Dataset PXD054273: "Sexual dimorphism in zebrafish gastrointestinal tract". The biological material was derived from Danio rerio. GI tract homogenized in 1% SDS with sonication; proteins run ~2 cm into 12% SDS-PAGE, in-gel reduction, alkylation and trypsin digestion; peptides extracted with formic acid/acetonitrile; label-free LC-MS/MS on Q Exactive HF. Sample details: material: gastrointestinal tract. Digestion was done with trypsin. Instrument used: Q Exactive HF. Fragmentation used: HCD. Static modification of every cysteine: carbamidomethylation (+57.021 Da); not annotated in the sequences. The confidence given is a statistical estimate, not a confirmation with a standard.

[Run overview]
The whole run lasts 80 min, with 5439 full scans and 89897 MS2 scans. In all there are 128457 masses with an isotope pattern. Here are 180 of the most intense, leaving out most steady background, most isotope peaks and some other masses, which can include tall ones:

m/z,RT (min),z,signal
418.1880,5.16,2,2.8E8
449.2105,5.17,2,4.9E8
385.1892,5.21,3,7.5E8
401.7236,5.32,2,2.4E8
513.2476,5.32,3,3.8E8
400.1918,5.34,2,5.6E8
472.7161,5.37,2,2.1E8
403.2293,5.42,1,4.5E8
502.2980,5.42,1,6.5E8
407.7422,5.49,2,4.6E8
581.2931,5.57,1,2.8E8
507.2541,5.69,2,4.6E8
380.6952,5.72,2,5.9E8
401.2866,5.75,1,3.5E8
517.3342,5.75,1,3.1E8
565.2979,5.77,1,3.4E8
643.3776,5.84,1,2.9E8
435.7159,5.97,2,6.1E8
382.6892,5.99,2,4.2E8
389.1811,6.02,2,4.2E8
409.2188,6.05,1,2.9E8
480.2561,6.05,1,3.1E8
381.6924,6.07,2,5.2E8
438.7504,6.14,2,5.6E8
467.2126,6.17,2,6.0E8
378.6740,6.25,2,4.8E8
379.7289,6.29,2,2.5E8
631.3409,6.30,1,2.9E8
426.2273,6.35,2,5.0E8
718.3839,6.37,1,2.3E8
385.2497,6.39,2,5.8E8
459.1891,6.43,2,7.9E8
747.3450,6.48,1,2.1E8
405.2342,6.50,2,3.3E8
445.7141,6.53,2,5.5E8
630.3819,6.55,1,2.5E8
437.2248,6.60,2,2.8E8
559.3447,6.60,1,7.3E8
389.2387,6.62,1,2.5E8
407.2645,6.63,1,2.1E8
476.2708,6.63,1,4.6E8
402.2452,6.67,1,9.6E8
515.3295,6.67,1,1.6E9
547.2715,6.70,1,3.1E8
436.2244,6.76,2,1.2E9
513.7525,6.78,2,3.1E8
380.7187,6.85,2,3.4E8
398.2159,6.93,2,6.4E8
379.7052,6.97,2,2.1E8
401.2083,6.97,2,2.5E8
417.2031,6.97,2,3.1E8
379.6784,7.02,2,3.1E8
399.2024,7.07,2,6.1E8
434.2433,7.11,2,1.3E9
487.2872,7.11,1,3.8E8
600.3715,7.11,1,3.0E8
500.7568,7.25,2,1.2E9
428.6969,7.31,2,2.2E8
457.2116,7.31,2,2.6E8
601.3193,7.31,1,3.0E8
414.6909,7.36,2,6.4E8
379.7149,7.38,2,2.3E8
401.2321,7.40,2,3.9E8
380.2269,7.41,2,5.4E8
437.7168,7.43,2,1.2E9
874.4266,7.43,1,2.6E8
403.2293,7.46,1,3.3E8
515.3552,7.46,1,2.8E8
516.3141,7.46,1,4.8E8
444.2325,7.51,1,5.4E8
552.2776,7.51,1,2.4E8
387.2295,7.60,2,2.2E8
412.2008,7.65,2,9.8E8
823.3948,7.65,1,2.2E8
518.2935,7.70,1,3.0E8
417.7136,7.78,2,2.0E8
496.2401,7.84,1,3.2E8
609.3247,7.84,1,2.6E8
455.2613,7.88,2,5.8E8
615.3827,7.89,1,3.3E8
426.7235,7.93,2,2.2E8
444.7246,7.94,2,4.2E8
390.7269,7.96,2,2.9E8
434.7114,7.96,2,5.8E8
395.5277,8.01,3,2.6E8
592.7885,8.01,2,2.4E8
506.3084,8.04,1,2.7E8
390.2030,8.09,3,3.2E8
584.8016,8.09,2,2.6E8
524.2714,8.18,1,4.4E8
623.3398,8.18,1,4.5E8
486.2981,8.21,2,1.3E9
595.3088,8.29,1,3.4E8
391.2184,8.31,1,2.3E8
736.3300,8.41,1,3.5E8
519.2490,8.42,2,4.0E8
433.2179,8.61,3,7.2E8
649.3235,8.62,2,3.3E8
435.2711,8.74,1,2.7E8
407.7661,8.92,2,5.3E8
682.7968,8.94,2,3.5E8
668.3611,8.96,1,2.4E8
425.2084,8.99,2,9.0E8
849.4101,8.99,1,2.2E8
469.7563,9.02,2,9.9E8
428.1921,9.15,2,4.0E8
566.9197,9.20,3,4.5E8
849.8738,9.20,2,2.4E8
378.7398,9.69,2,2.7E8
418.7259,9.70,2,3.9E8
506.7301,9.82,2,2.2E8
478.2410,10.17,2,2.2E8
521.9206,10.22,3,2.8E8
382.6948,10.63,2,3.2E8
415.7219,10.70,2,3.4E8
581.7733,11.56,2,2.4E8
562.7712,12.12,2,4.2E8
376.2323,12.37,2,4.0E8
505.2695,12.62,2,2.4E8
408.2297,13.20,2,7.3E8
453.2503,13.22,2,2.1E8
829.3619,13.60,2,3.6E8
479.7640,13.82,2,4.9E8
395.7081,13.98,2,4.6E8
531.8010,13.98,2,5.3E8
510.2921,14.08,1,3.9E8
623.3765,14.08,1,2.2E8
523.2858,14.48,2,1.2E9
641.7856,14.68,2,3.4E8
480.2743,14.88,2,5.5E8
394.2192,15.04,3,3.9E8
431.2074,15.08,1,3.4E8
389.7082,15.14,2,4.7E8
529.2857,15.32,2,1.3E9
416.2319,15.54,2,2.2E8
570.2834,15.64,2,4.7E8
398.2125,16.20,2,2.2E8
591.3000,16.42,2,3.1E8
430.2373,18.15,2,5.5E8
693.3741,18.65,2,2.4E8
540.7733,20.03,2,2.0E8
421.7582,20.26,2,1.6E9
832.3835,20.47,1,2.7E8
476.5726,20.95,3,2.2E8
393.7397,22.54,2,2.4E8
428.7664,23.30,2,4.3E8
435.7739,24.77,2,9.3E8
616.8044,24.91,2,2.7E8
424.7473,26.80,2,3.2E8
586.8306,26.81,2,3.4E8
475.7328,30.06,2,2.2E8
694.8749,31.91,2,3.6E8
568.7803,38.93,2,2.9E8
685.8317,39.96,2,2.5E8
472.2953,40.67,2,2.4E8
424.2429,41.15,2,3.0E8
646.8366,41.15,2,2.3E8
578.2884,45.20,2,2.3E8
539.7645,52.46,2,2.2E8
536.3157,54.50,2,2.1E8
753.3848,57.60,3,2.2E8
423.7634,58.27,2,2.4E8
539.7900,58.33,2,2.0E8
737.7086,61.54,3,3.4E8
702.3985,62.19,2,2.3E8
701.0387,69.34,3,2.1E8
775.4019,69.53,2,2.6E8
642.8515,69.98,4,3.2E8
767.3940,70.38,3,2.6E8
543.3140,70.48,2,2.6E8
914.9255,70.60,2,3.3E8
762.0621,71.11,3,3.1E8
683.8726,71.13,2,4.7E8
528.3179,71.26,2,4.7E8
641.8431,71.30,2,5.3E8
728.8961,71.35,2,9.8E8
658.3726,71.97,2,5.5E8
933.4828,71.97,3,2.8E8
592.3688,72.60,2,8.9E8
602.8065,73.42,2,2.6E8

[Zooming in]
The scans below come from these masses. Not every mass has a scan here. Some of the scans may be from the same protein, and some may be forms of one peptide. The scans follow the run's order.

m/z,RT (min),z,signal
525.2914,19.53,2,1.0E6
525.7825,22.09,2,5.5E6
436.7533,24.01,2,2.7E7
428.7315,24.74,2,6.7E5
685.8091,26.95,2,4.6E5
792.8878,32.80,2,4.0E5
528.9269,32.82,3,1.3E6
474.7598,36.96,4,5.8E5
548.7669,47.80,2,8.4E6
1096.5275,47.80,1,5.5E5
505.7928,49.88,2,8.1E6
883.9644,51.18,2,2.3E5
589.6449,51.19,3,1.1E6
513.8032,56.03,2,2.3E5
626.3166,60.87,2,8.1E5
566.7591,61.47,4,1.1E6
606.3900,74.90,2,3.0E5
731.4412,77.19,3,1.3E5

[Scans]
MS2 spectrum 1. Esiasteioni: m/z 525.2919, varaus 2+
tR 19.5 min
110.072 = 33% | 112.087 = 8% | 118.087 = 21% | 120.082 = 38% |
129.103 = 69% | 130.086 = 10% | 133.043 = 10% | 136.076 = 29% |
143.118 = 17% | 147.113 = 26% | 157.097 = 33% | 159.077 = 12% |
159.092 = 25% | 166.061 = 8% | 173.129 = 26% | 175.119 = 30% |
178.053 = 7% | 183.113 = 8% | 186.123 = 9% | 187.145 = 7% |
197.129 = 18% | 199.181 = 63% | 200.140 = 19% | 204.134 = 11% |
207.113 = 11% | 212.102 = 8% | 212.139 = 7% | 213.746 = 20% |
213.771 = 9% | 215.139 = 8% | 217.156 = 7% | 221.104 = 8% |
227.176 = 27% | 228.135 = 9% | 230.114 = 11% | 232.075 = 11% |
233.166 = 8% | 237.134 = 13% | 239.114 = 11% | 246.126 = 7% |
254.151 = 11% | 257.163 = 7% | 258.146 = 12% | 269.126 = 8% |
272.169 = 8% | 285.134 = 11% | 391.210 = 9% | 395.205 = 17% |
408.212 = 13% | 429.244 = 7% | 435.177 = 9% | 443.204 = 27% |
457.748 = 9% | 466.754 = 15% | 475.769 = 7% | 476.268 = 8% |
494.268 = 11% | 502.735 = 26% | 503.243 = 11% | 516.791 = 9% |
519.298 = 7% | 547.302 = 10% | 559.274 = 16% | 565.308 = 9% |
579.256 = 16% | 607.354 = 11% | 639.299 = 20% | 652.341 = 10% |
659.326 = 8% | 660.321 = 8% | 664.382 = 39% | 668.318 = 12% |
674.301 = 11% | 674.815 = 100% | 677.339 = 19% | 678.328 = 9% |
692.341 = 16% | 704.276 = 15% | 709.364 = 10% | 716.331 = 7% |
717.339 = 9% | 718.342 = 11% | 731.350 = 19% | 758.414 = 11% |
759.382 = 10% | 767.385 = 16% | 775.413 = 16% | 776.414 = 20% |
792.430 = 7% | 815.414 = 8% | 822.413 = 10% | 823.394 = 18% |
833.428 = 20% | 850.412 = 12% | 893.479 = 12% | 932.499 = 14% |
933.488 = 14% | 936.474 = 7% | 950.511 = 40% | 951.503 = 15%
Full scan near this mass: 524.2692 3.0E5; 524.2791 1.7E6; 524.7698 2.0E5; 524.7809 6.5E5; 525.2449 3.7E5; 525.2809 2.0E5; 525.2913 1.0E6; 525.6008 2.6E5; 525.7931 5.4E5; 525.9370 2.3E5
Fragment matches: y1 = 118.087, y2 = 217.156, y6 = 607.354, y7 = 664.382, y8 = 792.430, y9 = 893.479, y10 = 950.511, b2 = 157.097, b3 = 258.146, b7 = 677.339, b8 = 776.414, b9 = 833.428, b10 = 932.499, b10++ = 466.754, y8-NH3 = 775.413, y10-NH3 = 933.488, b7-H2O = 659.326, b7-NH3 = 660.321, b8-NH3 = 759.382, b9-H2O = 815.414, b9-H2O++ = 408.212, b10-H2O++ = 457.748, a2 = 129.103, internal-GPHV = 391.210, imm H = 110.072
Candidates, best first:
1. VGTQGPHVGVV [99%]
Protein: Cochlin isoform X1 (coch, A0AC58HMA5)

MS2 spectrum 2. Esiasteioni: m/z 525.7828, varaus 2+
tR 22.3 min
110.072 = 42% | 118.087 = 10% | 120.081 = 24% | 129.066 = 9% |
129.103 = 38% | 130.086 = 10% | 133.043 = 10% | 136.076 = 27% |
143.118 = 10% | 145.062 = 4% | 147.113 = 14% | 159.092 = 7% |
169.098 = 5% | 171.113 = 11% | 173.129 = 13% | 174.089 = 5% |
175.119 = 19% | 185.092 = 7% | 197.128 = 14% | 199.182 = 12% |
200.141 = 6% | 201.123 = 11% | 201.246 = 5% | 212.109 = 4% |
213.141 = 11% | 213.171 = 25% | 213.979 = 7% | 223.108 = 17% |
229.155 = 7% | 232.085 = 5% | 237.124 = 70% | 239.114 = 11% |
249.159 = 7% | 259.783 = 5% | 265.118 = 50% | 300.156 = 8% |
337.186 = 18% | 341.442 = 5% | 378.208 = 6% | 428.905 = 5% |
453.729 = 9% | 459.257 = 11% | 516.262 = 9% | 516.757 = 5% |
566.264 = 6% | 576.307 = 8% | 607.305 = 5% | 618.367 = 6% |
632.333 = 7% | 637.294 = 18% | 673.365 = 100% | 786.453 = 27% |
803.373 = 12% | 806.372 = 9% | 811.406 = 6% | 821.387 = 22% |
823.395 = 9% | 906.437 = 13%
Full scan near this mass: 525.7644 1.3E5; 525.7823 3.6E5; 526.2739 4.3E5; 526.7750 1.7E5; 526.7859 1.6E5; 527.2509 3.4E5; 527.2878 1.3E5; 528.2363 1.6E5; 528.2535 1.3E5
Fragment matches: y1 = 175.119, y5 = 576.307, y6 = 673.365, y6++ = 337.186, y7 = 786.453, b2 = 265.118, b3 = 378.208, a2 = 237.124, imm Y = 136.076
Candidates, best first:
1. TYLPSQVSR [90%]
Protein: Coatomer subunit beta' (copb2, Q6JWU7)

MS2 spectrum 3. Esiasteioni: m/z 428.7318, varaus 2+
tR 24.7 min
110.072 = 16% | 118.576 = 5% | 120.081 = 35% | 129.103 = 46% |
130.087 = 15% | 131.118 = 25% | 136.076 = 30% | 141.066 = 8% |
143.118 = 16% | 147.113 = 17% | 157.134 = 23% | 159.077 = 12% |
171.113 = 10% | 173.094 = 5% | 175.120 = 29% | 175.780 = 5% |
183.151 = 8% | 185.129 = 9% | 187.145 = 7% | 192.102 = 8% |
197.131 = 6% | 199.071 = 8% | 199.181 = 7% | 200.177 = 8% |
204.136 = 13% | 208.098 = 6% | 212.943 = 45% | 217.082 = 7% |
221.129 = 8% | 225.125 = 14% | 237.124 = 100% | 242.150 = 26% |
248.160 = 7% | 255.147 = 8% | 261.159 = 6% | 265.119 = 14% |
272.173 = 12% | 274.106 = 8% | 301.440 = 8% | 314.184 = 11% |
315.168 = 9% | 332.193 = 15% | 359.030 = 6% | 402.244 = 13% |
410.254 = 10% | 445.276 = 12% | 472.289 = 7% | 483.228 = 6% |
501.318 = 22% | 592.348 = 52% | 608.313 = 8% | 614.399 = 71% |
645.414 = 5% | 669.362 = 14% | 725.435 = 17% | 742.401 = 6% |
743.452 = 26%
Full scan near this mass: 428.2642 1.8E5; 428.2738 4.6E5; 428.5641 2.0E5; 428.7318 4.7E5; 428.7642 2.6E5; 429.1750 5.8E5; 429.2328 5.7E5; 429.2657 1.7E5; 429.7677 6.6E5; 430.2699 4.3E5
Fragment matches: y1 = 147.113, y2 = 204.136, y3 = 332.193, y4 = 445.276, y5 = 592.348, b2 = 265.119, y1-H2O = 129.103, y1-NH3 = 130.087, y3-H2O = 314.184, y3-NH3 = 315.168, a2 = 237.124, imm F = 120.081, imm Y = 136.076
Candidates, best first:
1. TYFLQGK [99%]
Protein: Coatomer subunit beta' (copb2, Q6JWU7)

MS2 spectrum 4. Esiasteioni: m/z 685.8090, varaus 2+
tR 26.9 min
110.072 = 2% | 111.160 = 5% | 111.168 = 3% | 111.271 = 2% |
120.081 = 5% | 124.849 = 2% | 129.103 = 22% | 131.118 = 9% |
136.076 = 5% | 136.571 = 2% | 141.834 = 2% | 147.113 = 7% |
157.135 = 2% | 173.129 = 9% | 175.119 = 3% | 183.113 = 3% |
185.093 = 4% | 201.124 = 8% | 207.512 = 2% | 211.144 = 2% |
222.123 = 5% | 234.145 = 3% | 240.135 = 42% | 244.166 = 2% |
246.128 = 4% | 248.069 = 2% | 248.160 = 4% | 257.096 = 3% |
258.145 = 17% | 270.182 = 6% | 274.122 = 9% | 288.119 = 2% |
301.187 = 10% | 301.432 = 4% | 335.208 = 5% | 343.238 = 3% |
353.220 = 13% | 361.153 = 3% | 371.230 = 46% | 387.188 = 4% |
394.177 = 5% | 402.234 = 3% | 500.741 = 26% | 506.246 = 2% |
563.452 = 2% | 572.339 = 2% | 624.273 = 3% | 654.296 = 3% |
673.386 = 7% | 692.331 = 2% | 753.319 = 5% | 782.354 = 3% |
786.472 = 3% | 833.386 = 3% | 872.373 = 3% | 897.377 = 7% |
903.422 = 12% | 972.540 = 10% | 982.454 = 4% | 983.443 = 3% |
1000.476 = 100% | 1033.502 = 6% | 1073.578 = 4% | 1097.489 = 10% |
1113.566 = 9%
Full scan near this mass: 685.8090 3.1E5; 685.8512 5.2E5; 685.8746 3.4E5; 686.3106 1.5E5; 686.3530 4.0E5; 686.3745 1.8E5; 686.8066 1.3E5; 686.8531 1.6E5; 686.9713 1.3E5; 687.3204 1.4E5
Fragment matches: y1 = 147.113, y2 = 234.145, y3 = 394.177, y5 = 654.296, y6 = 782.354, y7 = 897.377, y9 = 1097.489, b2 = 274.122, b3 = 361.153, y1-H2O = 129.103, y7-CH4SO = 833.386, y9-CH4SO = 1033.502, a2 = 246.128
Candidates, best first:
1. LCSIDQM(ox)LCSK [90%]
Protein: Cochlin isoform X1 (coch, A0AC58HMA5)

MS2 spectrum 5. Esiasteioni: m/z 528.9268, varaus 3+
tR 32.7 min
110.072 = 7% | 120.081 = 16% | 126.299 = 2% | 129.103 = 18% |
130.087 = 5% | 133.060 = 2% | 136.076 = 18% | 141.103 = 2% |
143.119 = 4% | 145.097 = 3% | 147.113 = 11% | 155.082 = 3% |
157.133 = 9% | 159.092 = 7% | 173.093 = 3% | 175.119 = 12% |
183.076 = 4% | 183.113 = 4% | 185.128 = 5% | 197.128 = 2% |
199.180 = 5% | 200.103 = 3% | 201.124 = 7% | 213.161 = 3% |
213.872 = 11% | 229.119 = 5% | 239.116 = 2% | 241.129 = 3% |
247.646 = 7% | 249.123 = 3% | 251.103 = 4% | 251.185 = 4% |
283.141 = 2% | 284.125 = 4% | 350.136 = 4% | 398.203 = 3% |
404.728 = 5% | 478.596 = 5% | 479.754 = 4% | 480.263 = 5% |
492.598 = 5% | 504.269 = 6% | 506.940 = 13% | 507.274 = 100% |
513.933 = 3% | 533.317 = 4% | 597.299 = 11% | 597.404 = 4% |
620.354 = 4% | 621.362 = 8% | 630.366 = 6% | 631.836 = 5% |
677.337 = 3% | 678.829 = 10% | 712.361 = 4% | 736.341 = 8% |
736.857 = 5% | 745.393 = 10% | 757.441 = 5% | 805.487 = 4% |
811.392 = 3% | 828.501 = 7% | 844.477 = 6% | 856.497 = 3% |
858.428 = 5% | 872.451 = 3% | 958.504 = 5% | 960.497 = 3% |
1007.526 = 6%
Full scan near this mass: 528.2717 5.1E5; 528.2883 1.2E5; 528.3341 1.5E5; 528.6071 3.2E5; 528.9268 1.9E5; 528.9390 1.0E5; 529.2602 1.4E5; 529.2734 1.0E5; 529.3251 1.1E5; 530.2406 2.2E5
Fragment matches: y1 = 175.119, y5 = 630.366, y6 = 745.393, y7 = 844.477, y8 = 1007.526, y8++ = 504.269, y10++ = 597.299, y11++ = 678.829, y12++ = 736.341, b2 = 229.119, a2 = 201.124, internal-YGE = 350.136, imm Y = 136.076
Candidates, best first:
1. LDYGEYVDKNNVR [99%]
Protein: Single-stranded DNA-binding protein, mitochondrial (ssbp1, B8A5I7)

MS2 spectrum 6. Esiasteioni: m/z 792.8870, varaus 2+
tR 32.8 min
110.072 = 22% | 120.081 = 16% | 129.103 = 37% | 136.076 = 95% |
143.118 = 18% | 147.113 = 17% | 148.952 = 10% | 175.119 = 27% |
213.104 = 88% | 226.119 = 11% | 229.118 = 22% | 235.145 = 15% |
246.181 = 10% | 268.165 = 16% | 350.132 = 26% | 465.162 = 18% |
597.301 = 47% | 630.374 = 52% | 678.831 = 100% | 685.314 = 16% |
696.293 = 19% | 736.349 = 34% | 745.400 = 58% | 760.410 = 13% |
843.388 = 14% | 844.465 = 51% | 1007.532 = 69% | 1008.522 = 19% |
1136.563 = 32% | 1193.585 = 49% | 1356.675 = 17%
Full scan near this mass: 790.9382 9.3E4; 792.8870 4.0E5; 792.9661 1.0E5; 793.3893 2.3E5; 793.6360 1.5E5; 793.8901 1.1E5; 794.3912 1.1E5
Same neutral mass as scan 5, at another charge and at about the same time. The peaks in common include that scan's y1, y5, y6, y7, y8, y10++, y11++ and y12++.
Fragment matches: y1 = 175.119, y5 = 630.374, y6 = 745.400, y7 = 844.465, y8 = 1007.532, y9 = 1136.563, y10 = 1193.585, y10++ = 597.301, y11 = 1356.675, y11++ = 678.831, y12++ = 736.349, b2 = 229.118, internal-YGE = 350.132, internal-DYGE = 465.162, imm Y = 136.076
Candidates, best first:
1. LDYGEYVDKNNVR [99%]
Protein: Single-stranded DNA-binding protein, mitochondrial (ssbp1, B8A5I7)

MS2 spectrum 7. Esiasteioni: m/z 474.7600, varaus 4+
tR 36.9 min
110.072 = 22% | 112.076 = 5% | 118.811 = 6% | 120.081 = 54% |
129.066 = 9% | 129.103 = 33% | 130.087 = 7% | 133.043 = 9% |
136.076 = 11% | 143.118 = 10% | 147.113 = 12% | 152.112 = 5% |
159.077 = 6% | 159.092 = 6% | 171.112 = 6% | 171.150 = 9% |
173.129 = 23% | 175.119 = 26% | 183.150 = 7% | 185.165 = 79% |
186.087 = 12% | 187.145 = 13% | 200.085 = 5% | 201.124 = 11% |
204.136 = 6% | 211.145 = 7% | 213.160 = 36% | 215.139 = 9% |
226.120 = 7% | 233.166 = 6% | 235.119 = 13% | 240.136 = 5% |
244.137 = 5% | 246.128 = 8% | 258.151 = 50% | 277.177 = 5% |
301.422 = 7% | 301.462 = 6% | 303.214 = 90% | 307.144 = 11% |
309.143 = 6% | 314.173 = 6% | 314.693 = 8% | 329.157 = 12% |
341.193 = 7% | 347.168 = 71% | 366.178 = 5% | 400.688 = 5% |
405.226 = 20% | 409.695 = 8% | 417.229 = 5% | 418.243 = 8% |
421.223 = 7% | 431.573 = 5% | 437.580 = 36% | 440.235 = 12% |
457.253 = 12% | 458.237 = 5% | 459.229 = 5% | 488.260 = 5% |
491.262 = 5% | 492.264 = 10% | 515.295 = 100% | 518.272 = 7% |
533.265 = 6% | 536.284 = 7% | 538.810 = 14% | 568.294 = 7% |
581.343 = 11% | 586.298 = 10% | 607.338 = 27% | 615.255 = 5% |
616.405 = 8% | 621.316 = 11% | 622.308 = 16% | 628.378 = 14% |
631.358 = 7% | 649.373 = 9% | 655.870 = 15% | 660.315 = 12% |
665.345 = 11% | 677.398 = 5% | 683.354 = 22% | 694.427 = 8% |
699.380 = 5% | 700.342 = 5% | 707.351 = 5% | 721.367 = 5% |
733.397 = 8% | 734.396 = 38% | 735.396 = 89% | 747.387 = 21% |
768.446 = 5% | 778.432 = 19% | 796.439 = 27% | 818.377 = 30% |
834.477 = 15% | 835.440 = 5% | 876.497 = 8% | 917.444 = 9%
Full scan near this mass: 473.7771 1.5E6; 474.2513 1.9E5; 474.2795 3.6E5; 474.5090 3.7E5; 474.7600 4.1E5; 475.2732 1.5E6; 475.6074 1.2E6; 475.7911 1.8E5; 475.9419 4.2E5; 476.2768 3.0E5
Fragment matches: y1 = 147.113, y2 = 204.136, y3 = 341.193, y4 = 488.260, y6 = 660.315, y8 = 818.377, y8++ = 409.695, y9 = 917.444, y9++ = 459.229, b2 = 129.066, b6 = 581.343, b7 = 694.427, y1-H2O = 129.103, y1-NH3 = 130.087, y8-H2O++ = 400.688, b5-NH3++ = 226.120, b7-NH3 = 677.398, imm H = 110.072, imm F = 120.081
Candidates, best first:
1. GANKPLLGQVVGTGDFHGK with an M+1 precursor [90%]
Protein: Uncharacterized protein isoform X1 (si:dkey-4e7.3, A0A8M2BES5)

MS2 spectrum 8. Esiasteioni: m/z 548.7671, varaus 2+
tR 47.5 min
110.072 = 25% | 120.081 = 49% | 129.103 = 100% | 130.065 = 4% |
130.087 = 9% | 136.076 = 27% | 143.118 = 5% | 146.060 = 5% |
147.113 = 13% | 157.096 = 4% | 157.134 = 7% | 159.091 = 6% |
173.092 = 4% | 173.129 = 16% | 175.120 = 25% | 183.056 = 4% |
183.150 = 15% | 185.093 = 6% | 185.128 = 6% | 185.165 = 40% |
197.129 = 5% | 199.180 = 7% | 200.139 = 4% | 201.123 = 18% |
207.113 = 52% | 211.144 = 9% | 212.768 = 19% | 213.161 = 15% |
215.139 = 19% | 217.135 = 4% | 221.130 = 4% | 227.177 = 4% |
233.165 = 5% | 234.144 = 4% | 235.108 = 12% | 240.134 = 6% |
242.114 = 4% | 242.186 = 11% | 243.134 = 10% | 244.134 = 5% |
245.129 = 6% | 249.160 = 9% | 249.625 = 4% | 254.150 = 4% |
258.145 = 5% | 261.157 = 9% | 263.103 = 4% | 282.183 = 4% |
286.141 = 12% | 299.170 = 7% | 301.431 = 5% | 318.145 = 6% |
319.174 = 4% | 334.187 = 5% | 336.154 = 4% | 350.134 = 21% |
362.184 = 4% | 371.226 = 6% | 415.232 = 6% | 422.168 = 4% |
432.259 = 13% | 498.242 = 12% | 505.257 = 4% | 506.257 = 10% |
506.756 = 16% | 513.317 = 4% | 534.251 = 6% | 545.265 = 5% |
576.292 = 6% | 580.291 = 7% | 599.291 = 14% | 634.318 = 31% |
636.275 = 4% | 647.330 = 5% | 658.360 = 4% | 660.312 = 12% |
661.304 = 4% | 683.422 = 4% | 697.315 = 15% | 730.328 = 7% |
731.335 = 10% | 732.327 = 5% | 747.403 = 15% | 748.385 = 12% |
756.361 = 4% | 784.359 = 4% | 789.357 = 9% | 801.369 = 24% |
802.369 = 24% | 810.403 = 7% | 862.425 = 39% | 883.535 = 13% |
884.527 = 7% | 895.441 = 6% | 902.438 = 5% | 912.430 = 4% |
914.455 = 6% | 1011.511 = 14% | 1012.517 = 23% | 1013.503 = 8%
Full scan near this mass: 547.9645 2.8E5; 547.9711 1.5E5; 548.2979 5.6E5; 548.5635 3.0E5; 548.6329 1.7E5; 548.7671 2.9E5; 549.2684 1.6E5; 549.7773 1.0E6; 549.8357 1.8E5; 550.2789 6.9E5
Fragment matches: y1 = 175.120, y3 = 319.174, y4 = 432.259, y6 = 634.318, y7 = 747.403, y8 = 862.425, y9++ = 505.257, b2 = 235.108, b3 = 350.134, y2-NH3 = 245.129, y4-NH3 = 415.232, a2 = 207.113, internal-IGS-H2O = 240.134, internal-IGS = 258.145, internal-DIG = 286.141, imm F = 120.081
Candidates, best first:
1. SFDISDIGSR [99%]
Protein: Cochlin isoform X1 (coch, A0AC58HMA5)

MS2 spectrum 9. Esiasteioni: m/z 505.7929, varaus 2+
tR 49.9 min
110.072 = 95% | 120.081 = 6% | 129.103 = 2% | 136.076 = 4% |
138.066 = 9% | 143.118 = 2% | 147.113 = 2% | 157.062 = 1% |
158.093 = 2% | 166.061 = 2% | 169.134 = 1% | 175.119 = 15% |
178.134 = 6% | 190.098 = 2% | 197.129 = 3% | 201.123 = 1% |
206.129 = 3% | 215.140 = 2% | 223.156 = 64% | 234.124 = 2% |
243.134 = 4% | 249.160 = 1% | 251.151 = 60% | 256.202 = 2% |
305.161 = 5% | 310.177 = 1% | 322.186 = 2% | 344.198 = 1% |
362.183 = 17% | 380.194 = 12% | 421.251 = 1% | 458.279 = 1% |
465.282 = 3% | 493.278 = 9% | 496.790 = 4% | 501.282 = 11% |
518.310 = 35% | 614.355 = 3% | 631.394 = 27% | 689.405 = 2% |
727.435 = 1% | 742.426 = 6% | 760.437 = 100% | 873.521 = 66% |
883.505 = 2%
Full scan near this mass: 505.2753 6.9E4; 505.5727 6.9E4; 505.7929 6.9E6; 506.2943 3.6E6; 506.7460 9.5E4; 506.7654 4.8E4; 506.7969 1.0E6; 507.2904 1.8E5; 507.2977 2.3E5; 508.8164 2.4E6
Fragment matches: y1 = 175.119, y2 = 322.186, y4 = 518.310, y5 = 631.394, y6 = 760.437, y7 = 873.521, b2 = 251.151, b3 = 380.194, b4 = 493.278, b6 = 689.405, y1-NH3 = 158.093, y2-NH3 = 305.161, y4-NH3 = 501.282, y6-H2O = 742.426, b3-H2O = 362.183, a2 = 223.156, a4 = 465.282, parent-H2O++ = 496.790, internal-PV-CO = 169.134, internal-PV = 197.129, internal-LE-CO = 215.140, internal-LE = 243.134, internal-PVF = 344.198, imm H = 110.072, imm F = 120.081
Candidates, best first:
1. HLEIPVFR [99%]
Protein: Uncharacterized protein isoform X1 (si:dkey-4e7.3, A0A8M2BES5)

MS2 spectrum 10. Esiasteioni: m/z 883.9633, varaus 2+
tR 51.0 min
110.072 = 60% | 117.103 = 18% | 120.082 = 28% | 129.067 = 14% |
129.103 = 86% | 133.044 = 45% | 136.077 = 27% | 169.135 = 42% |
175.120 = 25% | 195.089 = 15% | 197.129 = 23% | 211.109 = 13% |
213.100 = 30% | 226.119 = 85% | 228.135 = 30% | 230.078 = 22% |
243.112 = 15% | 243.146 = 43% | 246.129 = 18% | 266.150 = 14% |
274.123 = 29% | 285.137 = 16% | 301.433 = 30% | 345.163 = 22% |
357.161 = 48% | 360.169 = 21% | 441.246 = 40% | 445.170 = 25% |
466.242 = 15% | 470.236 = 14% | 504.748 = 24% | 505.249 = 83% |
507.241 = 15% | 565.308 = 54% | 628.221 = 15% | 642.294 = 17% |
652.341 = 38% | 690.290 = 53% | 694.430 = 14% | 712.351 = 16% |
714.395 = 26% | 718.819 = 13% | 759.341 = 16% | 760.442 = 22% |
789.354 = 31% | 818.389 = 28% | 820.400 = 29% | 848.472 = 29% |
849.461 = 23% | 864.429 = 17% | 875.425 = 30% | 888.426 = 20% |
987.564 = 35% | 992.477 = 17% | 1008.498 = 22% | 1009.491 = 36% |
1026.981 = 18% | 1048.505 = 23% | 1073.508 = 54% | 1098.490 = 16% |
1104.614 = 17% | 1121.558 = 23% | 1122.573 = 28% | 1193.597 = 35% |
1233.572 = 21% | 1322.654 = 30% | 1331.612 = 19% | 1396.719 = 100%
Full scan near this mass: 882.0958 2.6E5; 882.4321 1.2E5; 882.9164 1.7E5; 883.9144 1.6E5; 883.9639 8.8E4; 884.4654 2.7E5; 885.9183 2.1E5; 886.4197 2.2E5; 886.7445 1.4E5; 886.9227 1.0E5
Fragment matches: y2 = 213.100, y3 = 360.169, y7 = 690.290, y8 = 789.354, y9 = 888.426, y11 = 1073.508, y14 = 1396.719, b2 = 129.067, b3 = 243.112, b7 = 694.430, y2-H2O = 195.089, imm H = 110.072, imm F = 120.082
Candidates, best first:
1. GANKPLLGQVVGTGDFHG [99%]
Protein: Uncharacterized protein isoform X1 (si:dkey-4e7.3, A0A8M2BES5)

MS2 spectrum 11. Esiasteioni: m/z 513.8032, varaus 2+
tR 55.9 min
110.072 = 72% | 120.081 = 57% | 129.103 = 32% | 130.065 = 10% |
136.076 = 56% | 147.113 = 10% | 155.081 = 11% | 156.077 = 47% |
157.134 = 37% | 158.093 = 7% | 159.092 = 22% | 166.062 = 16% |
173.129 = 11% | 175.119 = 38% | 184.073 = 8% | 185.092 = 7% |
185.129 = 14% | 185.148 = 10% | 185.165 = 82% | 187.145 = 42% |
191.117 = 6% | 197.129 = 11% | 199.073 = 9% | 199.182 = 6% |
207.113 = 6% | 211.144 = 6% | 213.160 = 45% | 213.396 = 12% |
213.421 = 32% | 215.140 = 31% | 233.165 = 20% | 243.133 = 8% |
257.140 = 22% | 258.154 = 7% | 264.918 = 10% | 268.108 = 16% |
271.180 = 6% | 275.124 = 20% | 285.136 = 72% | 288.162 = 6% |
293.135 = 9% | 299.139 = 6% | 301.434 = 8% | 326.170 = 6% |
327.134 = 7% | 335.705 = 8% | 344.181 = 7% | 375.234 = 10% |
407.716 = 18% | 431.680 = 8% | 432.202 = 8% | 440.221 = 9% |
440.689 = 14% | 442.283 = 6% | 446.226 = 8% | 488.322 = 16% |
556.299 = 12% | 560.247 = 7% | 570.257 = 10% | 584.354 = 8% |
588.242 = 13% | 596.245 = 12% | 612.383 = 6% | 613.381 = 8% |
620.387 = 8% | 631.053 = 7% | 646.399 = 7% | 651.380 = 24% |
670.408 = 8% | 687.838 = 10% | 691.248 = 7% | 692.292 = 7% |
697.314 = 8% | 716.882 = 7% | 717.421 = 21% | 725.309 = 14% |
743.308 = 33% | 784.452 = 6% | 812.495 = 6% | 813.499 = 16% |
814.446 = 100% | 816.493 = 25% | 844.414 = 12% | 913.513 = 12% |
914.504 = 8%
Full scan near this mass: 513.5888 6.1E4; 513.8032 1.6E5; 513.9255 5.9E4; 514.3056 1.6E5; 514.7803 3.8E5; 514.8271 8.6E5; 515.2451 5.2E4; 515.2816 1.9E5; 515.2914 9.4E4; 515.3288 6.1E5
Fragment matches: y1 = 175.119, y3 = 375.234, y4 = 488.322, y5 = 651.380, y6 = 814.446, y7 = 913.513, b2 = 213.160, y1-NH3 = 158.093, a2 = 185.165, internal-YYL = 440.221, imm Y = 136.076
Candidates, best first:
1. IVYYLLSR [50%]
2. LVYYILSR [50%]
Protein: Anoctamin (ano5a, A0A8M9P700)

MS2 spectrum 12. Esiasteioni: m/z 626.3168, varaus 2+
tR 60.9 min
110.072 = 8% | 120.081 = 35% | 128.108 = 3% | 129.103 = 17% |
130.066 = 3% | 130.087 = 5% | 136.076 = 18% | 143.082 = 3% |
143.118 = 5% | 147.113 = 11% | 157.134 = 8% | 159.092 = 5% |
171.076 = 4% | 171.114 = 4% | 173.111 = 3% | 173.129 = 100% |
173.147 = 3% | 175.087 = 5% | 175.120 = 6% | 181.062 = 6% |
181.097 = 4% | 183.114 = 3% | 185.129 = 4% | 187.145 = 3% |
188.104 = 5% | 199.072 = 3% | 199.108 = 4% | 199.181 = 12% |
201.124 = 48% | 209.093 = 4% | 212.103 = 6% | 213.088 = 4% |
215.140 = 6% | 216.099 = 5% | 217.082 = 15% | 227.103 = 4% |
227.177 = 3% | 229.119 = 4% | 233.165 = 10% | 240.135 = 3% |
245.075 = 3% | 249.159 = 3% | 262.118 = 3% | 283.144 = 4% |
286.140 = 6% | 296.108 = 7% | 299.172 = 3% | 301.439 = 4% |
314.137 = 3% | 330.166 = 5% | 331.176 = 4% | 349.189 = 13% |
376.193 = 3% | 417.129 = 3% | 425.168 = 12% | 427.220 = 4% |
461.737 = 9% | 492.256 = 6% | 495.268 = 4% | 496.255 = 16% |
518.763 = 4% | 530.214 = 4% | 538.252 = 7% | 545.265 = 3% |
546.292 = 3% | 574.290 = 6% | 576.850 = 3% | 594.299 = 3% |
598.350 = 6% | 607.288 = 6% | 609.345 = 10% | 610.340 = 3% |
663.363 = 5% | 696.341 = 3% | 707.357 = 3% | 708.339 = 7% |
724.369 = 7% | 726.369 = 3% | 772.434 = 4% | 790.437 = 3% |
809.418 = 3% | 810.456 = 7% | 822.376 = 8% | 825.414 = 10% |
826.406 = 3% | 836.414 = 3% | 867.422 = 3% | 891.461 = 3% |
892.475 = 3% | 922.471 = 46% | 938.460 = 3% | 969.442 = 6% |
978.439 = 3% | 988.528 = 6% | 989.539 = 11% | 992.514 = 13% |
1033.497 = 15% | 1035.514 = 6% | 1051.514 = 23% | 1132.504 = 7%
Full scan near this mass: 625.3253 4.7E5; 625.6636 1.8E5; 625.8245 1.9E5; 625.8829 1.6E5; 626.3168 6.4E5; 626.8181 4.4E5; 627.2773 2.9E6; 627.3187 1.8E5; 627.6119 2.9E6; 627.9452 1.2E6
Fragment matches: none made
Candidates, best first: none found

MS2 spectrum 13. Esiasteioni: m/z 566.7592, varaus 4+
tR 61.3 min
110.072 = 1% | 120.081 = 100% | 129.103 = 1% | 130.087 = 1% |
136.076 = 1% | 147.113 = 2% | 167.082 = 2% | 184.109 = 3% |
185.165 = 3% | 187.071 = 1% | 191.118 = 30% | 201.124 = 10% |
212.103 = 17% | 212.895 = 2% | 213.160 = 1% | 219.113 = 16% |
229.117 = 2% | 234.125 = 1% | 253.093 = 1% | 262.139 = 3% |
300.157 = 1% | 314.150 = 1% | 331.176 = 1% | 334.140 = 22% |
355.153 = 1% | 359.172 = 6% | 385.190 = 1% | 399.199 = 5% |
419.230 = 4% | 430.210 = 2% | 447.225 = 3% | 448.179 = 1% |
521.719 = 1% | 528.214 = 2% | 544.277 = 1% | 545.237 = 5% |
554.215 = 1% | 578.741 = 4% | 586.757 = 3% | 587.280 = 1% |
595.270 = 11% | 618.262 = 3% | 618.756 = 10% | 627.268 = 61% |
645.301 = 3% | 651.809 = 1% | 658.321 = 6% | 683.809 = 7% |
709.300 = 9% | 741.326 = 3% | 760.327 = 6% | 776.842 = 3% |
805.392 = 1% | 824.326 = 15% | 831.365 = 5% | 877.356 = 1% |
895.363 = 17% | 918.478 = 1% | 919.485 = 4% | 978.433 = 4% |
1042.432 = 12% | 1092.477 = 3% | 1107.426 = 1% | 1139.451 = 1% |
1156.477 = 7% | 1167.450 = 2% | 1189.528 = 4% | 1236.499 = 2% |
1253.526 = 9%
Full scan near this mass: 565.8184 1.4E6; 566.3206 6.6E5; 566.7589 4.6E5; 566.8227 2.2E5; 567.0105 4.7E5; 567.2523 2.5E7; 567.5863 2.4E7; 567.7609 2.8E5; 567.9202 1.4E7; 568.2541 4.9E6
Fragment matches: none made
Candidates, best first: no confident match
Several fragments fit a peptide of similar m/z: FADLPNFADYM(ox)HDK (3+), giving y1 = 147.113, b2 = 219.113, y2 = 262.139, b3 = 334.140, y3 = 399.199, b4 = 447.225, b5 = 544.277, b6 = 658.321, y5 = 709.300, b7 = 805.392, y6 = 824.326, y7 = 895.363, y8 = 1042.432, y9 = 1156.477, y10 = 1253.526

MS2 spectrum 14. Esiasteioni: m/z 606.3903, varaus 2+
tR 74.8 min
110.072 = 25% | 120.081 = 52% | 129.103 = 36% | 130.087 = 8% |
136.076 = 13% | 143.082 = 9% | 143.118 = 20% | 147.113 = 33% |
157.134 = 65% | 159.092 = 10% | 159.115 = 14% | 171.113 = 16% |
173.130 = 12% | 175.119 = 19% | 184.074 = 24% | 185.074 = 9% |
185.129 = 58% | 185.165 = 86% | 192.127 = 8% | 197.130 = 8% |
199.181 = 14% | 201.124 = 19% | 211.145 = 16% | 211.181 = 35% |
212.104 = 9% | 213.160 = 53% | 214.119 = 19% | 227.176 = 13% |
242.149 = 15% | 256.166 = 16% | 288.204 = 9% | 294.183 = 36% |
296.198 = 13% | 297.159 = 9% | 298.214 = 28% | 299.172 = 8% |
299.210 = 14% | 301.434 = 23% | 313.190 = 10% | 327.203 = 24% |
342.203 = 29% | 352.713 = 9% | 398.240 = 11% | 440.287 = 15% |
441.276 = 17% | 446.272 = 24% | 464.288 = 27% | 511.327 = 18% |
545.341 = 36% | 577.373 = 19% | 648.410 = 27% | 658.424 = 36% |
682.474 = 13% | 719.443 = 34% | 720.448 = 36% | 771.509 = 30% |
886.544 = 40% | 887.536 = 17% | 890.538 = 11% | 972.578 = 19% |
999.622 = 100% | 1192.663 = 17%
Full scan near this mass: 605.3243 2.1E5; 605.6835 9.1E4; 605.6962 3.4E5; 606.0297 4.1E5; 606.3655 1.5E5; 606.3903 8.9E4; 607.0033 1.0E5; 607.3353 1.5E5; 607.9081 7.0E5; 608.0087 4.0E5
Fragment matches: y1 = 175.119, y4 = 446.272, y5 = 545.341, y6 = 658.424, y7 = 771.509, y8 = 886.544, y9 = 999.622, b2 = 213.160, a2 = 185.165, internal-LDL = 342.203
Candidates, best first:
1. LVLDLLVSIAR [99%]
Protein: Cochlin isoform X1 (coch, A0AC58HMA5)

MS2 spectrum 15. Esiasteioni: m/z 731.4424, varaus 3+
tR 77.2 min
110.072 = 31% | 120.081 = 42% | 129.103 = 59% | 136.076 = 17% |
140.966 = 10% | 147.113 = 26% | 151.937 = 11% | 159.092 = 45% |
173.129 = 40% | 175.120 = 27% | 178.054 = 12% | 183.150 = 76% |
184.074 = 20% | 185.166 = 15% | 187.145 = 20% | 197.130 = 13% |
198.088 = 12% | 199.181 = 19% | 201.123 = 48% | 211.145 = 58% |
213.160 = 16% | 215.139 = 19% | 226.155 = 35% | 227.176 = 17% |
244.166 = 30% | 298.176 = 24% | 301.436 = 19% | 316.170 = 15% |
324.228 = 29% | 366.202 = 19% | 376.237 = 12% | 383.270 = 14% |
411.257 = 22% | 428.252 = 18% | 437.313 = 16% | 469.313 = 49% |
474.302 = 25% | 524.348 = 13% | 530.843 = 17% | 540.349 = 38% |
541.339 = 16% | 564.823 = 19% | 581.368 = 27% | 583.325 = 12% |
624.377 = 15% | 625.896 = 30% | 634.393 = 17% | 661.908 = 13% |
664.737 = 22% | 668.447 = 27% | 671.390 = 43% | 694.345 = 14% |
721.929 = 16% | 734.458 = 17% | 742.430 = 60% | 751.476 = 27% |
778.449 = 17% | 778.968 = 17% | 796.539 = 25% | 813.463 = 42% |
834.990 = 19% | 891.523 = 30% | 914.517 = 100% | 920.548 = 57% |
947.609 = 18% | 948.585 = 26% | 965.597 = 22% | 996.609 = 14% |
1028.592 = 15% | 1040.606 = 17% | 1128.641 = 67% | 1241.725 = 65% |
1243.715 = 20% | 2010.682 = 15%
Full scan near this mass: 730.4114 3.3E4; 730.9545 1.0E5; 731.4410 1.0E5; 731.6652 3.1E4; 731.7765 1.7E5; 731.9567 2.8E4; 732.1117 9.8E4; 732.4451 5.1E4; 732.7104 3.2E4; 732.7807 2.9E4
Fragment matches: y1 = 147.113, y2 = 244.166, y4 = 469.313, y5 = 540.349, y6 = 671.390, y7 = 742.430, y8 = 813.463, y9 = 914.517, y11 = 1128.641, y11++ = 564.823, y12 = 1241.725, y15++ = 778.449, y16++ = 834.990, y17++ = 891.523, y19++ = 996.609, y19+++ = 664.737, b2 = 201.123, b3 = 298.176, b4 = 411.257, b5 = 524.348, b7 = 751.476, y1-H2O = 129.103, y2-H2O = 226.155, a2 = 173.129, internal-PI-CO = 183.150, internal-VI-CO = 185.166, internal-IT-CO = 187.145, internal-IT-H2O = 197.130, internal-II-CO = 199.181, internal-PI = 211.145, internal-VI = 213.160, internal-IT = 215.139, internal-II = 227.176, internal-PII = 324.228, internal-LNTV = 428.252, internal-PIIL = 437.313
Candidates, best first:
1. ISPIILNTVITITAAMAPKPK [99%]
Protein: Intermembrane lipid transfer protein VPS13C isoform X1 (vps13c, A0A8M9P9K9)

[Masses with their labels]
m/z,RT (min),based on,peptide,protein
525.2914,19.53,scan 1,VGTQGPHVGVV,coch
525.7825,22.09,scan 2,TYLPSQVSR,copb2
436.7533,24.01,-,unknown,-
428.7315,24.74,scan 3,TYFLQGK,copb2
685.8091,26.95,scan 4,LCSIDQM(ox)LCSK,coch
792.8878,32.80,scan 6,LDYGEYVDKNNVR,ssbp1
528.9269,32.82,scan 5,LDYGEYVDKNNVR,ssbp1
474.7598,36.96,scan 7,GANKPLLGQVVGTGDFHGK with an M+1 precursor,si:dkey-4e7.3
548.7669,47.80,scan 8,SFDISDIGSR,coch
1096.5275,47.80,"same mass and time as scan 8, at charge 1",SFDISDIGSR,coch
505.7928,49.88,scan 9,HLEIPVFR,si:dkey-4e7.3
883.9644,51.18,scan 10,GANKPLLGQVVGTGDFHG,si:dkey-4e7.3
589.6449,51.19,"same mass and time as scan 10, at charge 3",GANKPLLGQVVGTGDFHG,si:dkey-4e7.3
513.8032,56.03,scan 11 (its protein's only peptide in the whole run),IVYYLLSR (I or L uncertain),ano5a (rests on one peptide)
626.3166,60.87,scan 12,unknown,-
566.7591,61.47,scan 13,unknown,-
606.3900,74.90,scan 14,LVLDLLVSIAR,coch
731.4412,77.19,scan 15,ISPIILNTVITITAAMAPKPK,vps13c

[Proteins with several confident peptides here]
- Scans 1, 4, 8 and 14: 4 peptides of Cochlin isoform X1 (coch, A0AC58HMA5). These scans cover residues 202-212, 355-365 and 390-410 of its 553 residues.
- Scans 2 and 3: 2 peptides of Coatomer subunit beta' (copb2, Q6JWU7). These scans cover residues 731-737 and 760-768 of its 934 residues.
- Scans 7, 9 and 10: 3 peptides of Uncharacterized protein isoform X1 (si:dkey-4e7.3, A0A8M2BES5). These scans cover residues 128-154 of its 388 residues.